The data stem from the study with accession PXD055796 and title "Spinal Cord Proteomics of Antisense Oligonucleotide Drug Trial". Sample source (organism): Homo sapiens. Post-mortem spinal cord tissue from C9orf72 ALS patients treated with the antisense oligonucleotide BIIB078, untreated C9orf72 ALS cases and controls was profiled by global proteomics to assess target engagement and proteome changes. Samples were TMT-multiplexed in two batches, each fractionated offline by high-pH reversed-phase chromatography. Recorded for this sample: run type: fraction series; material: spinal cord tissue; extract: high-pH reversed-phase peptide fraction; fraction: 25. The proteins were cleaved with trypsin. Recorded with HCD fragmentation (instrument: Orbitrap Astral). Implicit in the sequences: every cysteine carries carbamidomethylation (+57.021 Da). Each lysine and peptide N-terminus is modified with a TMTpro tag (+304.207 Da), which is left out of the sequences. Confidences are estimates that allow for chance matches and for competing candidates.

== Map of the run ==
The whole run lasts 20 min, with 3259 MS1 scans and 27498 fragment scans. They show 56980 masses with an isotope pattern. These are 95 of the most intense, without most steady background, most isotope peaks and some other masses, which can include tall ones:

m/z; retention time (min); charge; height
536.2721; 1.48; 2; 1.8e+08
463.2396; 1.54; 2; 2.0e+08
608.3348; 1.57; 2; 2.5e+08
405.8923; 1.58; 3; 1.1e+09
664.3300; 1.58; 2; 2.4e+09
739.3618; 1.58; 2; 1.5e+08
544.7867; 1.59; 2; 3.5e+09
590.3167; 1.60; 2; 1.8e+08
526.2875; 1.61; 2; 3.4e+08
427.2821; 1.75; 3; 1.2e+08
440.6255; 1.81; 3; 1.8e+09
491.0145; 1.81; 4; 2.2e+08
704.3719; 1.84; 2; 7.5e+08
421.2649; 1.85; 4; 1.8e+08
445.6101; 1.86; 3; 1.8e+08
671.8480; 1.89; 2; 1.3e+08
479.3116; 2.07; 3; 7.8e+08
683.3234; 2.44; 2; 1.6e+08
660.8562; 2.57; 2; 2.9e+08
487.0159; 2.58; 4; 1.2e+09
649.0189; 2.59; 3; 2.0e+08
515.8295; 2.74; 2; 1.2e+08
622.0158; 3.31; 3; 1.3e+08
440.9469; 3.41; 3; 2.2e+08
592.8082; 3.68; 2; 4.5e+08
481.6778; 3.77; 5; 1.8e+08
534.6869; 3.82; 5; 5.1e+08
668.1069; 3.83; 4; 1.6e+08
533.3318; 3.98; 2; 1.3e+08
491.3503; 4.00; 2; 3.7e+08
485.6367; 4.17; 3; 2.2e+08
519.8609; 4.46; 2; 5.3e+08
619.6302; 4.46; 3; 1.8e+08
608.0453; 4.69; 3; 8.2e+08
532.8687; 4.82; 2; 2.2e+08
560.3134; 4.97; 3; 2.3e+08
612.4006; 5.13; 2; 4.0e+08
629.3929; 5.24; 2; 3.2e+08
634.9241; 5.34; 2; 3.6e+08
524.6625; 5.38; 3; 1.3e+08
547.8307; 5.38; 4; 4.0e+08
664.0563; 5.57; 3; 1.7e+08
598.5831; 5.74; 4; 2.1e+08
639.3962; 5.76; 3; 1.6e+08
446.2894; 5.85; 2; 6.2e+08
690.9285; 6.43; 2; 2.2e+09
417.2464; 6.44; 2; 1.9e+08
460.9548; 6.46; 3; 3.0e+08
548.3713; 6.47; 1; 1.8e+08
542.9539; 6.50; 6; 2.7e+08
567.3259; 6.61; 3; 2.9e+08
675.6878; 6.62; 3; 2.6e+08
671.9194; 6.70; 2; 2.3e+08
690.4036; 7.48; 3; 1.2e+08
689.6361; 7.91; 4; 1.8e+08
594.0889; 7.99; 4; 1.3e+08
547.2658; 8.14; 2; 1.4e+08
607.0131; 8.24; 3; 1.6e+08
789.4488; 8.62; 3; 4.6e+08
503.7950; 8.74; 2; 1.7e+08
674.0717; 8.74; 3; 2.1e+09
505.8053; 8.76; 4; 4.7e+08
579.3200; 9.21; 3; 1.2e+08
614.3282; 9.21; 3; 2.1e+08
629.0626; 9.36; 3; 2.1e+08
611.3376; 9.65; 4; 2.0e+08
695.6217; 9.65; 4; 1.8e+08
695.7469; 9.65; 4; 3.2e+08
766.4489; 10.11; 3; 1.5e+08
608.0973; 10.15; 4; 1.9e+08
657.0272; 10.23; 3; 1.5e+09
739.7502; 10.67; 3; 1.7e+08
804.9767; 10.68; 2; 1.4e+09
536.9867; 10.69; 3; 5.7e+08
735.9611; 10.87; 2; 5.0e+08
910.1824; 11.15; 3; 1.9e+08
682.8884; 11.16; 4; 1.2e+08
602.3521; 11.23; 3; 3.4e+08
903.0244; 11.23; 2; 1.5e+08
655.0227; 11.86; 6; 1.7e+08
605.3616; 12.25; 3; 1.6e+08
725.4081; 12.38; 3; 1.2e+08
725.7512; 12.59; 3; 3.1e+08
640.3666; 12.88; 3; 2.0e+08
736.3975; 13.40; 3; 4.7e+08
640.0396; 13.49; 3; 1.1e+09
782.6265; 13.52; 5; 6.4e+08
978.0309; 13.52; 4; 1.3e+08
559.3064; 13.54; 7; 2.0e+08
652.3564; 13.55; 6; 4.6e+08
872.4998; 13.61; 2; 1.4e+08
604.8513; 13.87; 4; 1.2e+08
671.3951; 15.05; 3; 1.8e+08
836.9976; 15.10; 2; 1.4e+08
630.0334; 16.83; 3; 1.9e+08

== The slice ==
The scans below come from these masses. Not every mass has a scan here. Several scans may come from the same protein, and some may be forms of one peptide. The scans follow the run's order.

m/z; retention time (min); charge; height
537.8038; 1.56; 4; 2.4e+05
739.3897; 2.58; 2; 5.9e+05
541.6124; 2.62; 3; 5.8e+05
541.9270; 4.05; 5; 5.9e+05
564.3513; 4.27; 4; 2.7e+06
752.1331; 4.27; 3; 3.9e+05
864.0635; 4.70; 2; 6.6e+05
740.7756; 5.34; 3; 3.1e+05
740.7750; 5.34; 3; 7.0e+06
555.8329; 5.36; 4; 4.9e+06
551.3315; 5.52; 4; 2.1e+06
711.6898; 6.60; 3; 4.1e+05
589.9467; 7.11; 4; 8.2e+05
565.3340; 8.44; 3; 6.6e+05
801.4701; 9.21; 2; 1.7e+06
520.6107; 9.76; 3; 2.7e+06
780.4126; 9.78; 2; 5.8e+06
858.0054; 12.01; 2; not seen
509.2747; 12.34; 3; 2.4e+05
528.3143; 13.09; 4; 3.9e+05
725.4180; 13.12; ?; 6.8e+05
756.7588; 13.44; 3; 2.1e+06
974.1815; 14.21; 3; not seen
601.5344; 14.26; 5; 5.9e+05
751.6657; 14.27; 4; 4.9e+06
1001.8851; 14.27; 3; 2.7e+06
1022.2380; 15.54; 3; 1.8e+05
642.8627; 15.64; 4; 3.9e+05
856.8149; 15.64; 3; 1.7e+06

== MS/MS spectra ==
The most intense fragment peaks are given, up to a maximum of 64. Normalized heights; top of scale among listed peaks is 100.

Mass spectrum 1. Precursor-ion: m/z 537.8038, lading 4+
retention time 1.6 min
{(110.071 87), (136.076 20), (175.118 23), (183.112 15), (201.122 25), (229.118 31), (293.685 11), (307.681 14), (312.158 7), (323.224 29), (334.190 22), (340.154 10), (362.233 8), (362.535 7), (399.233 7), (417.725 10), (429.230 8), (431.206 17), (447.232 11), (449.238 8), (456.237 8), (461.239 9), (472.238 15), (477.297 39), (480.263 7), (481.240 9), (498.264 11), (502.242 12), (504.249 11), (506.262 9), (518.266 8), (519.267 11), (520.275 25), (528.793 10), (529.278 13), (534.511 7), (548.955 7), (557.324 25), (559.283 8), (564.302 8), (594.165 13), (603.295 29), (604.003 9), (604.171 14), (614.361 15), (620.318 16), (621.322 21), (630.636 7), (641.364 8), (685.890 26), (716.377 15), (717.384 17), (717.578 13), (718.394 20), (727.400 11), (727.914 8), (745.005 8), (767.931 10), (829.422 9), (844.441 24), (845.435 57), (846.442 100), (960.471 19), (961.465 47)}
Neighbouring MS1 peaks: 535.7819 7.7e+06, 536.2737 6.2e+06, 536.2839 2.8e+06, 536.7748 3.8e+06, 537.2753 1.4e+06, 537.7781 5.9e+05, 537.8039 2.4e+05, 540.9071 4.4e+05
Candidate: TAHYGSLPQKSHGR as its M+1 isotope 99%
Peaks accounted for:
110.071	imm. H
477.297	b2
685.890	y10(2+)
557.324	y7(2+)
175.118	y1
136.076	imm. Y
614.361	b3
307.681	b3(2+)
417.725	b5(2+)
461.239	b6(2+)

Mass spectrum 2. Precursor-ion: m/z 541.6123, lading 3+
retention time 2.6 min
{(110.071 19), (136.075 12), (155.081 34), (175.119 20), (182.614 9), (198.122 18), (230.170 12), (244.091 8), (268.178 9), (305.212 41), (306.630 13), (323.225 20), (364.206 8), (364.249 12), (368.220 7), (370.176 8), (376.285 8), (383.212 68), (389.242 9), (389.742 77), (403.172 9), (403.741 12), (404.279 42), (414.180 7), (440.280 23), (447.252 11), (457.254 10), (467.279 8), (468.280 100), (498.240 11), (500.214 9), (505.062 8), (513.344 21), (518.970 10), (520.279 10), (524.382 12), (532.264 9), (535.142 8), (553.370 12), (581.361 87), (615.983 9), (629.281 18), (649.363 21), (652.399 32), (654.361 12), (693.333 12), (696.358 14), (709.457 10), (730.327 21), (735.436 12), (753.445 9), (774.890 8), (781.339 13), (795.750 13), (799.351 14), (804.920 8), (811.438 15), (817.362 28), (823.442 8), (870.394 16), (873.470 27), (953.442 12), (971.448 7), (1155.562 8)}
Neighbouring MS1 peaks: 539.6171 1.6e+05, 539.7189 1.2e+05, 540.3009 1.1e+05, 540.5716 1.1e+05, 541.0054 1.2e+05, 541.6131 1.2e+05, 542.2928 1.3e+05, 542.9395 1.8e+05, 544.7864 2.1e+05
Candidate: YLATAS(-h2o)TMDHAR 70%; or YLAT(-h2o)ASTMDHAR 15%
Peaks accounted for under the best match:
468.280	b1
581.361	b2
383.212	y3
305.212	tag ion
652.399	b3
440.280	a1
730.327	y6
175.119	y1
110.071	imm. H
629.281	y5
870.394	y8
799.351	y7
306.630	y5-17(2+)
781.339	y7-18
735.436	b4-18
553.370	a2
136.075	imm. Y
498.240	y4
753.445	b4
1155.562	y11

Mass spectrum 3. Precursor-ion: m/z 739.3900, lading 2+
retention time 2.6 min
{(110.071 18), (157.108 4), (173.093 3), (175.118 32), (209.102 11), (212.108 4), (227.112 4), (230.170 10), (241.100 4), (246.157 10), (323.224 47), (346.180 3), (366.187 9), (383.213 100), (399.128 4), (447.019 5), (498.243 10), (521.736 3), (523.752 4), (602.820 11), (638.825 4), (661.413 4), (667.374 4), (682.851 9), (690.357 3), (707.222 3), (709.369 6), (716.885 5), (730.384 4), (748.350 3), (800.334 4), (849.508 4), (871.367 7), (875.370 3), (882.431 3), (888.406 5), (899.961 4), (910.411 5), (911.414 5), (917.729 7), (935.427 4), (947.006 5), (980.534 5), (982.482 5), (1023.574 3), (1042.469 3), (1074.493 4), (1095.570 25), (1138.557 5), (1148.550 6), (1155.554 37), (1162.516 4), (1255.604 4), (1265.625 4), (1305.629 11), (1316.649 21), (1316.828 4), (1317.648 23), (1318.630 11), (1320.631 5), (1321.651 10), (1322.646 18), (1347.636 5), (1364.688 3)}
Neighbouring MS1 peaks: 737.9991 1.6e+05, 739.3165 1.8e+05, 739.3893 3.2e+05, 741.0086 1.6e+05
Candidate: LATASTMDHAR 99%
Peaks accounted for:
383.213	y3
175.118	y1
1095.570	b8
110.071	imm. H
498.243	y4
246.157	y2
366.187	y3-17
871.367	y8-17
888.406	y8
980.534	b7
157.108	y1-18
661.413	b4
800.334	y7-17
849.508	b6
730.384	precursor-18(2+)
1042.469	y10-18
521.736	y10-18(2+)

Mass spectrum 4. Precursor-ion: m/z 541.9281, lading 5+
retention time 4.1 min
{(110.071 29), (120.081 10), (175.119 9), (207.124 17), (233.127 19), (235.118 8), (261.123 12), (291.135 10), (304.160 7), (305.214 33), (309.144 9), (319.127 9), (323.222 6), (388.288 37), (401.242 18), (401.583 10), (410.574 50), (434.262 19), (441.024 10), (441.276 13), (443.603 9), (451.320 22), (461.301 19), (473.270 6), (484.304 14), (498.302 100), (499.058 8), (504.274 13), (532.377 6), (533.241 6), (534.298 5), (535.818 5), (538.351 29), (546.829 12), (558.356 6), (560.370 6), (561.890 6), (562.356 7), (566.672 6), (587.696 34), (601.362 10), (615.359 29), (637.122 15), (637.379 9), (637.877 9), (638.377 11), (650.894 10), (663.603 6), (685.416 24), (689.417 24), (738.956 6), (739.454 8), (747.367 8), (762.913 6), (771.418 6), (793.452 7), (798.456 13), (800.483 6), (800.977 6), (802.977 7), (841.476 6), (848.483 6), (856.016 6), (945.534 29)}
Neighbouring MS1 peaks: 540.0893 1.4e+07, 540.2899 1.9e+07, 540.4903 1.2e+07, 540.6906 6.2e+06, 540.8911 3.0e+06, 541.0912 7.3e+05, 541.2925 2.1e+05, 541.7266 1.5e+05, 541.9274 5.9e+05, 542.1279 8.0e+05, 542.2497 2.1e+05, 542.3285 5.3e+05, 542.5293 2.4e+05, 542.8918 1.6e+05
Candidate: EEKPHVKPYFSK 99%
Peaks accounted for:
498.302	b3(2+)
410.574	b5(3+)
587.696	b7(3+)
305.214	tag ion
945.534	y5
538.351	y2
615.359	b5(2+)
110.071	imm. H
689.417	y6(2+)
685.416	y3
451.320	y1
434.262	b1
233.127	int(PY-28)
207.124	int(PH-28)
546.829	b4(2+)
261.123	int(PY)
120.081	imm. F
443.603	b6(3+)
235.118	int(PH)
739.454	y7(2+) 13C
856.016	y9(2+)
738.956	y7(2+)
532.377	int(VK)
473.270	y5(2+)
848.483	y4

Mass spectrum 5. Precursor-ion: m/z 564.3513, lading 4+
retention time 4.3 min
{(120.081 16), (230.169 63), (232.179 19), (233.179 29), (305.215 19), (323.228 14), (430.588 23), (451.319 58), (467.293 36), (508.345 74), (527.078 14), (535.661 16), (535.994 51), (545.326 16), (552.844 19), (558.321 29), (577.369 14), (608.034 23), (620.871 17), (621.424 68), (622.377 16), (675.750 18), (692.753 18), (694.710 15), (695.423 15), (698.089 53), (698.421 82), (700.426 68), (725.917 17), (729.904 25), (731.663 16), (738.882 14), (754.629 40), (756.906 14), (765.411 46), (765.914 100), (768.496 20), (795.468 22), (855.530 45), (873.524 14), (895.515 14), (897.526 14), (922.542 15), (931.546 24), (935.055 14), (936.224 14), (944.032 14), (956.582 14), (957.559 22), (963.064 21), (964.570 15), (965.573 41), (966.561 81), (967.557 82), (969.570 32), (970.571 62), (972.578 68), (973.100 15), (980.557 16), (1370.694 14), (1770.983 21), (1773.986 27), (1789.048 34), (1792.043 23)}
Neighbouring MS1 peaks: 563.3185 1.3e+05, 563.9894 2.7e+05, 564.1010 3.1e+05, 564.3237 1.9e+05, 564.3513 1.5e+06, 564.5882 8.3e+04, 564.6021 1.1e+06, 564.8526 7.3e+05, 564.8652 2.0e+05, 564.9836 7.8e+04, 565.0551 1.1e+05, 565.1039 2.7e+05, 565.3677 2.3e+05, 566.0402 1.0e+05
Candidate: KKDDSFLGK 99%
Peaks accounted for:
508.345	y2
621.424	y3
700.426	b4(2+)
970.571	y6
451.319	y1
855.530	y5
467.293	b4(3+)
768.496	y4
305.215	tag ion
120.081	imm. F
545.326	b6(3+)

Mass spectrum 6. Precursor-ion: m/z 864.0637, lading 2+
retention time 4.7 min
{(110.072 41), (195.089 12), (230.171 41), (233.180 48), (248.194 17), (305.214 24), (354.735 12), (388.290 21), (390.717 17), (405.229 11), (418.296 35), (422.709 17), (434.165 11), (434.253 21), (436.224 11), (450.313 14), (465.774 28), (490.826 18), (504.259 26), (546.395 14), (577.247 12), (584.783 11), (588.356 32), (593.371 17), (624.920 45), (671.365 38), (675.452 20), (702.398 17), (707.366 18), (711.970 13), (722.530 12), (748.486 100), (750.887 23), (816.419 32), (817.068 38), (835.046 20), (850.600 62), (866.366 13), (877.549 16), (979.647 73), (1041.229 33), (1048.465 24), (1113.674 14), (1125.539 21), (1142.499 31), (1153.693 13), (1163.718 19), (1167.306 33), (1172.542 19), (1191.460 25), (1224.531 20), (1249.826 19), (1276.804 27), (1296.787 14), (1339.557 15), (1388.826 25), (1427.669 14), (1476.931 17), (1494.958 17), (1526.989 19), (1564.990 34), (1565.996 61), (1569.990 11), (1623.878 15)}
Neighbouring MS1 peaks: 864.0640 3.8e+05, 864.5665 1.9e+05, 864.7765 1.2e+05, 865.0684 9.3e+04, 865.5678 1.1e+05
Candidate: LKEPSLK 45%; or LKEPSIK 45%
Peaks accounted for under the best match:
748.486	y4
979.647	b3
850.600	b2
418.296	b1
1276.804	b6
305.214	tag ion
1163.718	b5
546.395	y2-18

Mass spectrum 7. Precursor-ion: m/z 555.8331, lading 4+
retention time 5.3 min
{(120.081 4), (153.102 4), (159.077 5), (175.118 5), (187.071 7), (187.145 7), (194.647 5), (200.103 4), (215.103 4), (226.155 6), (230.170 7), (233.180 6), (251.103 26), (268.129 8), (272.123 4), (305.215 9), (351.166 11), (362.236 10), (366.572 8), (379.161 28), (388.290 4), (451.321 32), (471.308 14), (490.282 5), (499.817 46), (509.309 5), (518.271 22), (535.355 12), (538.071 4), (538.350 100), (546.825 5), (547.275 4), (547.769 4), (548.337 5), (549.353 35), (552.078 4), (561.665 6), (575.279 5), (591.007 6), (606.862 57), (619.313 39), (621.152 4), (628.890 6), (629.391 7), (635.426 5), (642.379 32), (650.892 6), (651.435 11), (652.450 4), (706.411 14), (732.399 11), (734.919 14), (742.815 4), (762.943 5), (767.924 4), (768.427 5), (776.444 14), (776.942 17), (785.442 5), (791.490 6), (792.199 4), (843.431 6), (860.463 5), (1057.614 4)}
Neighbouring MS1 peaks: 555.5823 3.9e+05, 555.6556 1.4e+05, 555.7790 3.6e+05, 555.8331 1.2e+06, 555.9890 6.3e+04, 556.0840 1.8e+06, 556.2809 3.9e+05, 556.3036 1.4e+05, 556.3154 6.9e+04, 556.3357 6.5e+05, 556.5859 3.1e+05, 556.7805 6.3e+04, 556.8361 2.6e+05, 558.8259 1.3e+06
Candidate: GFKGVDAQGTLSK 99%
Peaks accounted for:
538.350	y2
606.862	b6(2+)
499.817	b4(2+)
549.353	b5(2+)
451.321	y1
642.379	b7(2+)
776.942	b10-17(2+)
471.308	b3(2+)
734.919	b9(2+)
776.444	b10-18(2+)
706.411	b8(2+)
651.435	y3
362.236	b1
305.215	tag ion
187.071	int(DA)
791.490	y5-18
509.309	b2
785.442	b10(2+)
159.077	int(GT)
120.081	imm. F
215.103	int(VD)
200.103	int(AQ)
272.123	int(GVD)
Apparently also in the isolation window: LRLDQLTANSAR (3+), giving y1 175.118, y5 518.271, y6 619.313, y7 732.399, y8 860.463

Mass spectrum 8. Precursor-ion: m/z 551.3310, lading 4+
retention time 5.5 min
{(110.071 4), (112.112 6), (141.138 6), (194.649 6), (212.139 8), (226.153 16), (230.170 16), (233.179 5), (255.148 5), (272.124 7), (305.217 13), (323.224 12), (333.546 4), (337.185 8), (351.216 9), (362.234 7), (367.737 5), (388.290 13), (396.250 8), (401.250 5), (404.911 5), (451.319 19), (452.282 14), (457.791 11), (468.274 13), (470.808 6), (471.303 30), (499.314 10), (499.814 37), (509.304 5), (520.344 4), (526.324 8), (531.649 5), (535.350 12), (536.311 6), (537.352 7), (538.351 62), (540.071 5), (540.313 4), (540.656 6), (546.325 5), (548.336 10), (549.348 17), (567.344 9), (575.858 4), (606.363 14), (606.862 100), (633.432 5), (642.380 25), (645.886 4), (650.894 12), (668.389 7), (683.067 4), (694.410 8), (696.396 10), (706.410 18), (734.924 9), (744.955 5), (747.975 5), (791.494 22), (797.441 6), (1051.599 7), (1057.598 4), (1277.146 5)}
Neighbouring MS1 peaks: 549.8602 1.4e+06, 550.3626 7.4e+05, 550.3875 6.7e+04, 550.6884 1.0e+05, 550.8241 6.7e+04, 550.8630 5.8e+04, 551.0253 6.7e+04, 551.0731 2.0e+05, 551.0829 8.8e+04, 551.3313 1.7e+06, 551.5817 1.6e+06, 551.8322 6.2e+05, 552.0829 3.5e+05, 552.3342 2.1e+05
Compared with scan 7, the neutral mass is about 18.01 Da lighter. Shared peaks include that scan's b4(2+), b5(2+), b6(2+), b7(2+), b8(2+), b9(2+), y1 and y2.
Candidate: GFKGVDAQGT(-h2o)LSK 80%
Peaks accounted for:
606.862	b6(2+)
538.351	y2
499.814	b4(2+)
471.303	b3(2+)
642.380	b7(2+)
791.494	y5
451.319	y1
706.410	b8(2+)
549.348	b5(2+)
734.924	b9(2+)
396.250	y5(2+)
272.124	int(GVD)
362.234	b1
367.737	y4(2+)
509.304	b2
633.432	y3-18
520.344	y2-18

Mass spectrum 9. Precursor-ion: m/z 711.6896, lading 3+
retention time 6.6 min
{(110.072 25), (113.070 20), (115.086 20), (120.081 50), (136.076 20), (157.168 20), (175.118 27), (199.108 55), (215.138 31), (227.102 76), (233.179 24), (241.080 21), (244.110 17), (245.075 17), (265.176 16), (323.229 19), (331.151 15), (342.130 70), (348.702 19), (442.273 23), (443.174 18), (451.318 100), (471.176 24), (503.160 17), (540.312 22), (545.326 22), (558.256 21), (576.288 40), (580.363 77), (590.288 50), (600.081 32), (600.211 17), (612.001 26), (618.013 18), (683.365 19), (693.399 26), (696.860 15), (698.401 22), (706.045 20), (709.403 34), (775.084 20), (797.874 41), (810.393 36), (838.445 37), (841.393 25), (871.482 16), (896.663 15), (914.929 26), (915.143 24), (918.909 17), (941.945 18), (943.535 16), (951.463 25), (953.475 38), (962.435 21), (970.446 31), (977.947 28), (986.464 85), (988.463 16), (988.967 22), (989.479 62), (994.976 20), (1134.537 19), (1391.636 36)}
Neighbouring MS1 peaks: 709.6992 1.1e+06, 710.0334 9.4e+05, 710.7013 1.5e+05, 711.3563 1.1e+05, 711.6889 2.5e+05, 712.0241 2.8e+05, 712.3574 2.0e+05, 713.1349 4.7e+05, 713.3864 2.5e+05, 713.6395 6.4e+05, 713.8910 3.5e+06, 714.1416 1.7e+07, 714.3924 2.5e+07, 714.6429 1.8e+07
Candidate: FSWGAEGQRPGFGYGGR 90%
Peaks accounted for:
120.081	imm. F
797.874	y15(2+)
576.288	y11(2+)
1391.636	y14-17
810.393	y8
175.118	y1
841.393	y16(2+)
951.463	b15(2+)
136.076	imm. Y
1134.537	y11-17

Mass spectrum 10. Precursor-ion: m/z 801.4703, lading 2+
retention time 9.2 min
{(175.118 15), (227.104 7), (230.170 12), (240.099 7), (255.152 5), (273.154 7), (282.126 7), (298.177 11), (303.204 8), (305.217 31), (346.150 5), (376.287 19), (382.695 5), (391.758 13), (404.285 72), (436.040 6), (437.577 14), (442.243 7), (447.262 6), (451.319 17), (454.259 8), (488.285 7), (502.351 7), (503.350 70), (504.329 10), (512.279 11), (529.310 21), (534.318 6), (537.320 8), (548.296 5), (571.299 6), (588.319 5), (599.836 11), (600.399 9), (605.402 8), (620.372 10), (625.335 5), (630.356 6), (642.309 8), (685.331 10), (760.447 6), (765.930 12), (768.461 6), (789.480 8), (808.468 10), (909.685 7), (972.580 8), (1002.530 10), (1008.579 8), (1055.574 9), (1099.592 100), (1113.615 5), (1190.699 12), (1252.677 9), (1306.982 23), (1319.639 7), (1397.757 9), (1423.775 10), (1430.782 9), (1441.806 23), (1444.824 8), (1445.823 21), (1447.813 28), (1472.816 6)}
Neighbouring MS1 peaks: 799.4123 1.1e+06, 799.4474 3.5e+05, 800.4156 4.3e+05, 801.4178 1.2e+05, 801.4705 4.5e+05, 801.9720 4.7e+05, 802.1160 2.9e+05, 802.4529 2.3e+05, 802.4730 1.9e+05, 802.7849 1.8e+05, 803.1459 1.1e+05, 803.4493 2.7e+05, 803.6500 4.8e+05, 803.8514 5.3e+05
Candidate: VVPCLVTPVTGR 99%
Peaks accounted for:
1099.592	y10
404.285	b1
503.350	b2
529.310	y5
376.287	a1
175.118	y1
599.836	y11(2+)
512.279	y5-17
298.177	int(VTP)
1002.530	y9
600.399	b3
972.580	b6
630.356	y6
760.447	b4

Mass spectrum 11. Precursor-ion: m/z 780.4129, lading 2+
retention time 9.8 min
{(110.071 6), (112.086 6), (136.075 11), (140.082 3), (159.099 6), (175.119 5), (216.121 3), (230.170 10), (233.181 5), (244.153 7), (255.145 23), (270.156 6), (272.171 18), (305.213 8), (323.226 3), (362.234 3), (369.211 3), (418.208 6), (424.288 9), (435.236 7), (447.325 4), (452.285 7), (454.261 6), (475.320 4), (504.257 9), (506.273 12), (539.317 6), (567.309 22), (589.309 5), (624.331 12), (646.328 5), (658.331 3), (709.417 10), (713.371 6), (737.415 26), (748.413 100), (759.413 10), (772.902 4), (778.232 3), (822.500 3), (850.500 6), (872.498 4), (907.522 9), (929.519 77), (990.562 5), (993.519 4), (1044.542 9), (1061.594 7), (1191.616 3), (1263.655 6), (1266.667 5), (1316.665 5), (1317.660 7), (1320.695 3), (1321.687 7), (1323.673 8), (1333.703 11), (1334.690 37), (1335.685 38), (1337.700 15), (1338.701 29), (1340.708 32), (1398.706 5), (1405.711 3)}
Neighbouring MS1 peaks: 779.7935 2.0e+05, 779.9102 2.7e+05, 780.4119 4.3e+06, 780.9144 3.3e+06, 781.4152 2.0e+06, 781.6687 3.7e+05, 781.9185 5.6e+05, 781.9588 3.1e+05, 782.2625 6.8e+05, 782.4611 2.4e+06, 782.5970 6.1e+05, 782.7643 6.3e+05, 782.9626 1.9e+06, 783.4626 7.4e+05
Candidate: FDGILGM(ox)AYPR 99%
Peaks accounted for:
748.413	precursor-64(2+)
929.519	y9-64
737.415	b4
255.145	y2-17
567.309	b2
272.171	y2
624.331	b3
506.273	y4
136.075	imm. Y
759.413	y7-64
709.417	a4
907.522	b6
1044.542	y10-64
424.288	a1
305.213	tag ion
435.236	y3
1061.594	b8-64
452.285	b1
539.317	a2
112.086	imm. R-17
850.500	b5
418.208	y3-17
646.328	y6-64
175.119	y1
589.309	y5-64
990.562	b7-64
872.498	y8-64
993.519	y9
822.500	a5

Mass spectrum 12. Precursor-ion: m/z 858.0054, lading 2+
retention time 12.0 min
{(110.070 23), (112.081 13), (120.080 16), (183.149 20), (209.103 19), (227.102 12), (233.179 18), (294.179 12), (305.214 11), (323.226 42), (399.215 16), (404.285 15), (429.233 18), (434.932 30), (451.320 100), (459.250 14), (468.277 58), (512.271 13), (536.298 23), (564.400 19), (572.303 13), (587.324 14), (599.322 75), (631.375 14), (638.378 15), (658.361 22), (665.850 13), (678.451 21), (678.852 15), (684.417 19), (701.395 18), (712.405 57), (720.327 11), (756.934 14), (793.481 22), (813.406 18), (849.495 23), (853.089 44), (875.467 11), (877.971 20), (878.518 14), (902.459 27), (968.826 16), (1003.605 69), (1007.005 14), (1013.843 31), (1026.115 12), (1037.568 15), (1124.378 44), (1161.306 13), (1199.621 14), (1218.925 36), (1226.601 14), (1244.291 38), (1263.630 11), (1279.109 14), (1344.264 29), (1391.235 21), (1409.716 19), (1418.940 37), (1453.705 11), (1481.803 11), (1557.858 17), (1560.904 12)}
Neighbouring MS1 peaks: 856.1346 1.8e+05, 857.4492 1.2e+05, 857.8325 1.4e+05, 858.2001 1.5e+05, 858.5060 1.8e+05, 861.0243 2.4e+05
Candidate: YMLPLDNLK 99%
Peaks accounted for:
451.320	y1
599.322	b2
1003.605	y6
468.277	b1
712.405	b3
849.495	precursor-17(2+)
793.481	y4
678.451	y3
684.417	a3
564.400	y2
1037.568	b6
305.214	tag ion

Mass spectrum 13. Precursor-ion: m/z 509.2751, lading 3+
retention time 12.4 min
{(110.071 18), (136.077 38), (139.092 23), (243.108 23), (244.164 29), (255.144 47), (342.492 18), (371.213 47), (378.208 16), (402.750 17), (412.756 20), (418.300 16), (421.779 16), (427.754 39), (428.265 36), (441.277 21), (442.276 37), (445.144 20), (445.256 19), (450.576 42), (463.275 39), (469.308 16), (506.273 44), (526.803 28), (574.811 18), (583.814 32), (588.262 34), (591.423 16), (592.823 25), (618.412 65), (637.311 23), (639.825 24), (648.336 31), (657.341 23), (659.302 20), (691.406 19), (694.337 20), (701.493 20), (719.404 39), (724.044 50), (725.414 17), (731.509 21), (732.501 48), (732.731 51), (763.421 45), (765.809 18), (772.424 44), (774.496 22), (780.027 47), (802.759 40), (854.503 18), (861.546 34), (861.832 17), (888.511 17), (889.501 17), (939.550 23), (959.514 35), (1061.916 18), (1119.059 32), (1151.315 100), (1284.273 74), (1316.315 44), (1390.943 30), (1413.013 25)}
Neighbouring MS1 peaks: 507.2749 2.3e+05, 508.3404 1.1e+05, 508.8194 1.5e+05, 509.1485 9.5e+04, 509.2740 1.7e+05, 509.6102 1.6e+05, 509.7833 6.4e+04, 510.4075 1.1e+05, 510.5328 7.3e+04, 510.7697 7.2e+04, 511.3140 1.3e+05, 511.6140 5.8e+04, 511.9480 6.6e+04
Candidate: FD(-h2o)GILGMAYPR 30%
Peaks accounted for:
255.144	y2-17
506.273	y4
719.404	b4
136.077	imm. Y
637.311	y5
694.337	y6
691.406	a4
889.501	b6

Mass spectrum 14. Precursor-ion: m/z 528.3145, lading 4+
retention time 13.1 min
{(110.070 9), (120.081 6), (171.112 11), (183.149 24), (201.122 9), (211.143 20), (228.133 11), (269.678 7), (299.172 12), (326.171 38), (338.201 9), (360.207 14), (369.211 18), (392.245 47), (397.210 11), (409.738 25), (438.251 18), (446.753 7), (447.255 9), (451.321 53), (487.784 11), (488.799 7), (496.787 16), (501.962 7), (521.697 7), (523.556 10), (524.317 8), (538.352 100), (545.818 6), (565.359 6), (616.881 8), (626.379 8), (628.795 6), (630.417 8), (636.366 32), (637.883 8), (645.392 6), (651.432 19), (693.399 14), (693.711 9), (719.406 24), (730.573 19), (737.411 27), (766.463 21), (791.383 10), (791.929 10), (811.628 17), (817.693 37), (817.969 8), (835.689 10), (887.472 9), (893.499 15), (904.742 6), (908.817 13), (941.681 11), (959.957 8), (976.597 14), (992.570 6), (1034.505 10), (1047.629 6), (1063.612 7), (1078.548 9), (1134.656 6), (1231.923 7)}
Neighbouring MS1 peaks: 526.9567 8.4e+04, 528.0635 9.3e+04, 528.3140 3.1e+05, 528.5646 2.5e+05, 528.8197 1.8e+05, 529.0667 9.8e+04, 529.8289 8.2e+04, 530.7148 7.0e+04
Candidate: SPFTVGVAAPLDLSK 99%
Peaks accounted for:
538.352	y2
451.321	y1
392.245	b1
326.171	int(PLD)
636.366	b3
737.411	b4
183.149	int(PL-28)
719.406	b4-18
766.463	y4
211.143	int(PL)
651.432	y3
893.499	b6
976.597	y6
299.172	int(GVAA)
228.133	int(GVA)
171.112	int(VA)
397.210	int(APLD)
201.122	int(TV)
524.317	y7(2+)
637.883	y10(2+)
269.678	y2(2+)
488.799	y6(2+)
1063.612	b8
1047.629	y7
992.570	b7
120.081	imm. F
1134.656	b9

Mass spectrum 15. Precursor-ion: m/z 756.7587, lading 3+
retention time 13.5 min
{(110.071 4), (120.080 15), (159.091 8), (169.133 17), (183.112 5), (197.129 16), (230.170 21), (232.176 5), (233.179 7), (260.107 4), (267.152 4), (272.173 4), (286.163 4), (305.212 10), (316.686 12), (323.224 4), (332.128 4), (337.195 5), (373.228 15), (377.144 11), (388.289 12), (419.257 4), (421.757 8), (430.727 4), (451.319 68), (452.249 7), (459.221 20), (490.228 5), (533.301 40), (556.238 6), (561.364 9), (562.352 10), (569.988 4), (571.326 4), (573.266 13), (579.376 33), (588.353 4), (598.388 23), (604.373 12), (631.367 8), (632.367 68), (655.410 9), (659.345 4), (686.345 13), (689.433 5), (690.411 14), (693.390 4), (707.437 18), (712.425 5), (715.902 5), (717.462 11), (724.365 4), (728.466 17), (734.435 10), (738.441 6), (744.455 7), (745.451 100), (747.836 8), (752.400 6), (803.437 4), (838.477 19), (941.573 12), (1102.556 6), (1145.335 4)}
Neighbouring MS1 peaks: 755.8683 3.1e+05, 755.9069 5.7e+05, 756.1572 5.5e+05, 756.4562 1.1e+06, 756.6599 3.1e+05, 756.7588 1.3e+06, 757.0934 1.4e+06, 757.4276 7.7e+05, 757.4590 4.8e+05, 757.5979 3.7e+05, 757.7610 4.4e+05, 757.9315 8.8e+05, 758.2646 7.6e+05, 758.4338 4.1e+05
Candidate: NNVLPVFDNLMQQK 99%
Peaks accounted for:
745.451	b4
632.367	b3
451.319	y1
533.301	b2
579.376	y2
459.221	int(PVFD)
838.477	y4
707.437	y3
169.133	int(PV-28)
197.129	int(PV)
120.080	imm. F
690.411	y3-17
686.345	int(PVFDNL)
573.266	int(PVFDN)
604.373	a3
941.573	b6
717.462	a4
377.144	int(FDN)
305.212	tag ion
562.352	y2-17
561.364	y2-18
490.228	int(FDNL)
260.107	int(MQ)
419.257	b1

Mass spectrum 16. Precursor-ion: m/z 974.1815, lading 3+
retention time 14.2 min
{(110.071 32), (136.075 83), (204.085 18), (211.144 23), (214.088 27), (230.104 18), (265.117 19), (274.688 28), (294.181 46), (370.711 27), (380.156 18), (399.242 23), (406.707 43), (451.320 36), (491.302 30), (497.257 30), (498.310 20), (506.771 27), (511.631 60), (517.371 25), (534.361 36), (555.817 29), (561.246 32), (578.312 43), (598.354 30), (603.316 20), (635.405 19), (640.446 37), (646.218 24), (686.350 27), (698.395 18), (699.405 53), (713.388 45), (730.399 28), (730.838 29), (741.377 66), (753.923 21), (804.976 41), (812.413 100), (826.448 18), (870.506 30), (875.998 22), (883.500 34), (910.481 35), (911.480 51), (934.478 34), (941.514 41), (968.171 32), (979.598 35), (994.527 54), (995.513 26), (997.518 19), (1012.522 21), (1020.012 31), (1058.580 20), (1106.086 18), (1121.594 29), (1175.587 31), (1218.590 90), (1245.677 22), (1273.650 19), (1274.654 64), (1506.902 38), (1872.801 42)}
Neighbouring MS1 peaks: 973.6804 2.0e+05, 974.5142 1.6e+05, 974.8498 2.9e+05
Candidate: DGTYAVTYVPLTAGMYTLTM(ox)K 99%
Peaks accounted for:
812.413	b5
136.075	imm. Y
741.377	b4
1274.654	b9
994.527	b7-18
699.405	y3
911.480	b6
578.312	b3
451.320	y1
534.361	y2-64
968.171	precursor-18(3+)
1175.587	b8
598.354	y2
1012.522	b7
1058.580	y6-18
635.405	y3-64

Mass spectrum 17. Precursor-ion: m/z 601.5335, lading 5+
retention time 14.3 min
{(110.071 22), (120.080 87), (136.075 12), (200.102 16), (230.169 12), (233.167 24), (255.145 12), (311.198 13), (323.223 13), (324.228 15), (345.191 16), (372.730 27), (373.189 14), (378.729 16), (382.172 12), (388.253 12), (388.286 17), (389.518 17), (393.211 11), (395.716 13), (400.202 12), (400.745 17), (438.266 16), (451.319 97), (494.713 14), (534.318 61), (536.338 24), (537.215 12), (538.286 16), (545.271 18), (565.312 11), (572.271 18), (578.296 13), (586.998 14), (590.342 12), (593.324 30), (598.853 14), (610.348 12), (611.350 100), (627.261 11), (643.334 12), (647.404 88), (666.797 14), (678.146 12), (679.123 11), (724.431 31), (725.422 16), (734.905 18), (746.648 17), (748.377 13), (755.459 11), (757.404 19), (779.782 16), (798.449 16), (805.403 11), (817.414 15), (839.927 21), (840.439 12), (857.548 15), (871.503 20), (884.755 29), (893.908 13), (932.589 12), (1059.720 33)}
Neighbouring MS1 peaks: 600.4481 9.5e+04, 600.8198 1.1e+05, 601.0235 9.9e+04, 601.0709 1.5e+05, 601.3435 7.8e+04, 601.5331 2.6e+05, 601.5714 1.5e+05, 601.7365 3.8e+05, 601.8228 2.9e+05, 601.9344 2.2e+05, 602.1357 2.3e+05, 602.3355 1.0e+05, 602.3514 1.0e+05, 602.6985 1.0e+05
Candidate: TQIPILTYQGGSVEAAQAFLCK 90%
Peaks accounted for:
611.350	y2
451.319	y1
647.404	b3
120.080	imm. F
534.318	b2
724.431	y3
871.503	y4
324.228	int(IPI)
857.548	b5
136.075	imm. Y

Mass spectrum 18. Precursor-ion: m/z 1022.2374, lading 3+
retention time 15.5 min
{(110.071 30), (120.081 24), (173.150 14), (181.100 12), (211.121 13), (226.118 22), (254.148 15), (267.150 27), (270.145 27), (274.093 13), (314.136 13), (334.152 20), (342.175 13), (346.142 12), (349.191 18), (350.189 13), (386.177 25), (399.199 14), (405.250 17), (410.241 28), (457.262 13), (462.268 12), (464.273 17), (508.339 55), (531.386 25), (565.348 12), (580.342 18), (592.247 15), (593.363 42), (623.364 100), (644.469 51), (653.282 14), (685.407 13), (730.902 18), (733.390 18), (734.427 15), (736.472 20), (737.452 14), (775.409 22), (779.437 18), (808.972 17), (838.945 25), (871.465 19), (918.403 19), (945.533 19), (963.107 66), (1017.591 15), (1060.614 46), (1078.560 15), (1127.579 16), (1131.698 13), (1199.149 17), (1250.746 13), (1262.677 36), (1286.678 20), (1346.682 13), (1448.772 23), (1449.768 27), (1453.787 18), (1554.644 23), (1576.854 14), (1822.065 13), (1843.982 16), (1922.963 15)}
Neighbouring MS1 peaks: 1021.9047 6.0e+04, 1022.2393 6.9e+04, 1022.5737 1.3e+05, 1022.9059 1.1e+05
Candidate: LLLQCQVSSDPPATIIWTLN(deam)GK as its M+1 isotope 30%
Peaks accounted for:
623.364	y3
508.339	y2
644.469	b3
1060.614	b6
593.363	int(PPATII)
410.241	y5-18(2+)
1449.768	b10 13C
270.145	int(PAT)
531.386	b2
1448.772	b10

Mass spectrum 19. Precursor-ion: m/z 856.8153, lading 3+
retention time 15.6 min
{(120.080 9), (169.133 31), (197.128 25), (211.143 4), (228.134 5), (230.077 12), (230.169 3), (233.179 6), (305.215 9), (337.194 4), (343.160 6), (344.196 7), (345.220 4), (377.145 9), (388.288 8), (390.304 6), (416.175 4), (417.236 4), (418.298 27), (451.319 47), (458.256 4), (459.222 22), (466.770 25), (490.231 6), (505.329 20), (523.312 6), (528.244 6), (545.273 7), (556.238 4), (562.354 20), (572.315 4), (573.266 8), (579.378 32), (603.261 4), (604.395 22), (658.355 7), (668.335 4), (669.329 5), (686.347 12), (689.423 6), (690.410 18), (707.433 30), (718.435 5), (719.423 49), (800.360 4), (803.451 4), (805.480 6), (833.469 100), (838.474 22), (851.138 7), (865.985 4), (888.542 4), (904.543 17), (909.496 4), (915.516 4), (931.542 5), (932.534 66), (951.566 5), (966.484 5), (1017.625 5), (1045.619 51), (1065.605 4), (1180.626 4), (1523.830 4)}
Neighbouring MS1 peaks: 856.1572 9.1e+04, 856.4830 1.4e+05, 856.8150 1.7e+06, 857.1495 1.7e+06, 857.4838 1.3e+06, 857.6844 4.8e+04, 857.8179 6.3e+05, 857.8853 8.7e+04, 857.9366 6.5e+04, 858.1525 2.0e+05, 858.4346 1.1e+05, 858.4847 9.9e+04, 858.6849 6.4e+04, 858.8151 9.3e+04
Against scan 15, this peptide measures about 300.17 Da heavier. Recurring here: that scan's y1, y2, y3 and y4. Moved by the same mass: scan 15's b1 to 719.423 (b4 here), b2 to 833.469 (b5 here), b3 to 932.534 (b6 here), b4 to 1045.619 (b7 here).
Candidate: ISVN(deam)NVLPVFDNLMQQK 90%; or ISVNN(deam)VLPVFDNLMQQK 10%
Peaks accounted for under the best match:
833.469	b5
932.534	b6
1045.619	b7
719.423	b4
451.319	y1
579.378	y2
169.133	int(PV-28)
707.433	y3
418.298	b1
197.128	int(PV)
459.222	int(PVFD)
604.395	b3
838.474	y4
562.354	y2-17
505.329	b2
690.410	y3-17
904.543	a6
230.077	int(N(deam)N)
686.347	int(PVFDNL)
120.080	imm. F
377.145	int(FDN)
305.215	tag ion
573.266	int(PVFDN)
851.138	precursor-17(3+)
344.196	int(PVF)
490.231	int(FDNL)
689.423	y3-18
343.160	int(DNL)
390.304	a1
1017.625	a7
228.134	int(NL)
951.566	y5
416.175	int(SVN(deam)N)
1180.626	y7
211.143	int(LP)
1523.830	y10
915.516	b6-17
1065.605	y6

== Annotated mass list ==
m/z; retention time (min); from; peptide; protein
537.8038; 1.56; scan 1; TAHYGSLPQKSHGR as its M+1 isotope; MBP
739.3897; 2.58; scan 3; LATASTMDHAR; MBP
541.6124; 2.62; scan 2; YLATAS(-h2o)TMDHAR (site uncertain); MBP
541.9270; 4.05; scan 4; EEKPHVKPYFSK; MYLK
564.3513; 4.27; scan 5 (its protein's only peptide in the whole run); KKDDSFLGK; PARVA (rests on one peptide)
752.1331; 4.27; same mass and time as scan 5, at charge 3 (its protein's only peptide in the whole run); KKDDSFLGK; PARVA (rests on one peptide)
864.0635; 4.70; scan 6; LKEPSLK (I or L uncertain); a variant or close relative of DNM2
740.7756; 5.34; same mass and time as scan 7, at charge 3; GFKGVDAQGTLSK; MBP
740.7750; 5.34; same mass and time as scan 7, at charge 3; GFKGVDAQGTLSK; MBP
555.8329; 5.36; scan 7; GFKGVDAQGTLSK; MBP
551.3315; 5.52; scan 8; GFKGVDAQGT(-h2o)LSK (uncertain); MBP, if the peptide is right
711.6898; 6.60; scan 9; FSWGAEGQRPGFGYGGR; MBP
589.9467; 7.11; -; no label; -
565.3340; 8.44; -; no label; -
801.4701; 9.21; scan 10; VVPCLVTPVTGR; FLNB
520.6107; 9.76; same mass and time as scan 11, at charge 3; FDGILGM(ox)AYPR; CTSD
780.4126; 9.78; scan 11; FDGILGM(ox)AYPR; CTSD
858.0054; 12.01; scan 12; YMLPLDNLK; DNM2 (or a close relative)
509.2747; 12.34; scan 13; FD(-h2o)GILGMAYPR (only a guess); CTSD, if the peptide is right
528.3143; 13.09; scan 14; SPFTVGVAAPLDLSK; FLNB
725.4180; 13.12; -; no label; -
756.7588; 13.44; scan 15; NNVLPVFDNLMQQK; CTSD
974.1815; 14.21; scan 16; DGTYAVTYVPLTAGMYTLTM(ox)K; FLNB
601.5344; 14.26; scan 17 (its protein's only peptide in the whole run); TQIPILTYQGGSVEAAQAFLCK; DGLUCY (rests on one peptide)
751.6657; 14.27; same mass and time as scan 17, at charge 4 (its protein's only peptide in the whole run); TQIPILTYQGGSVEAAQAFLCK; DGLUCY (rests on one peptide)
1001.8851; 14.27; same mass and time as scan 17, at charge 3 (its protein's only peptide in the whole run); TQIPILTYQGGSVEAAQAFLCK; DGLUCY (rests on one peptide)
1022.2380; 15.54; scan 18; LLLQCQVSSDPPATIIWTLN(deam)GK as its M+1 isotope (only a guess); MYLK, if the peptide is right
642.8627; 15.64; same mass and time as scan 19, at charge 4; ISVN(deam)NVLPVFDNLMQQK (site uncertain); CTSD
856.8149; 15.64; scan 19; ISVN(deam)NVLPVFDNLMQQK (site uncertain); CTSD

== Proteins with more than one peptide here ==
- Scans 1, 2, 3, 7 and 9: 5 peptides of Myelin basic protein (MBP, P02686). These scans cover residues 148-159, 200-213, 248-264 and 274-286 of its 304 residues. Scan 8 may belong here too.
- Scans 6 and 12: 2 peptides of Dynamin-2 (DNM2, P50570) or of its close relatives.
- Scans 10, 14 and 16: 3 peptides of Filamin-B (FLNB, O75369). These scans cover residues 932-946, 988-999 and 1187-1207 of its 2602 residues.
- Scans 11, 15 and 19: 3 peptides of Cathepsin D (CTSD, P07339). These scans cover residues 195-222 of its 412 residues. Scan 13 may belong here too.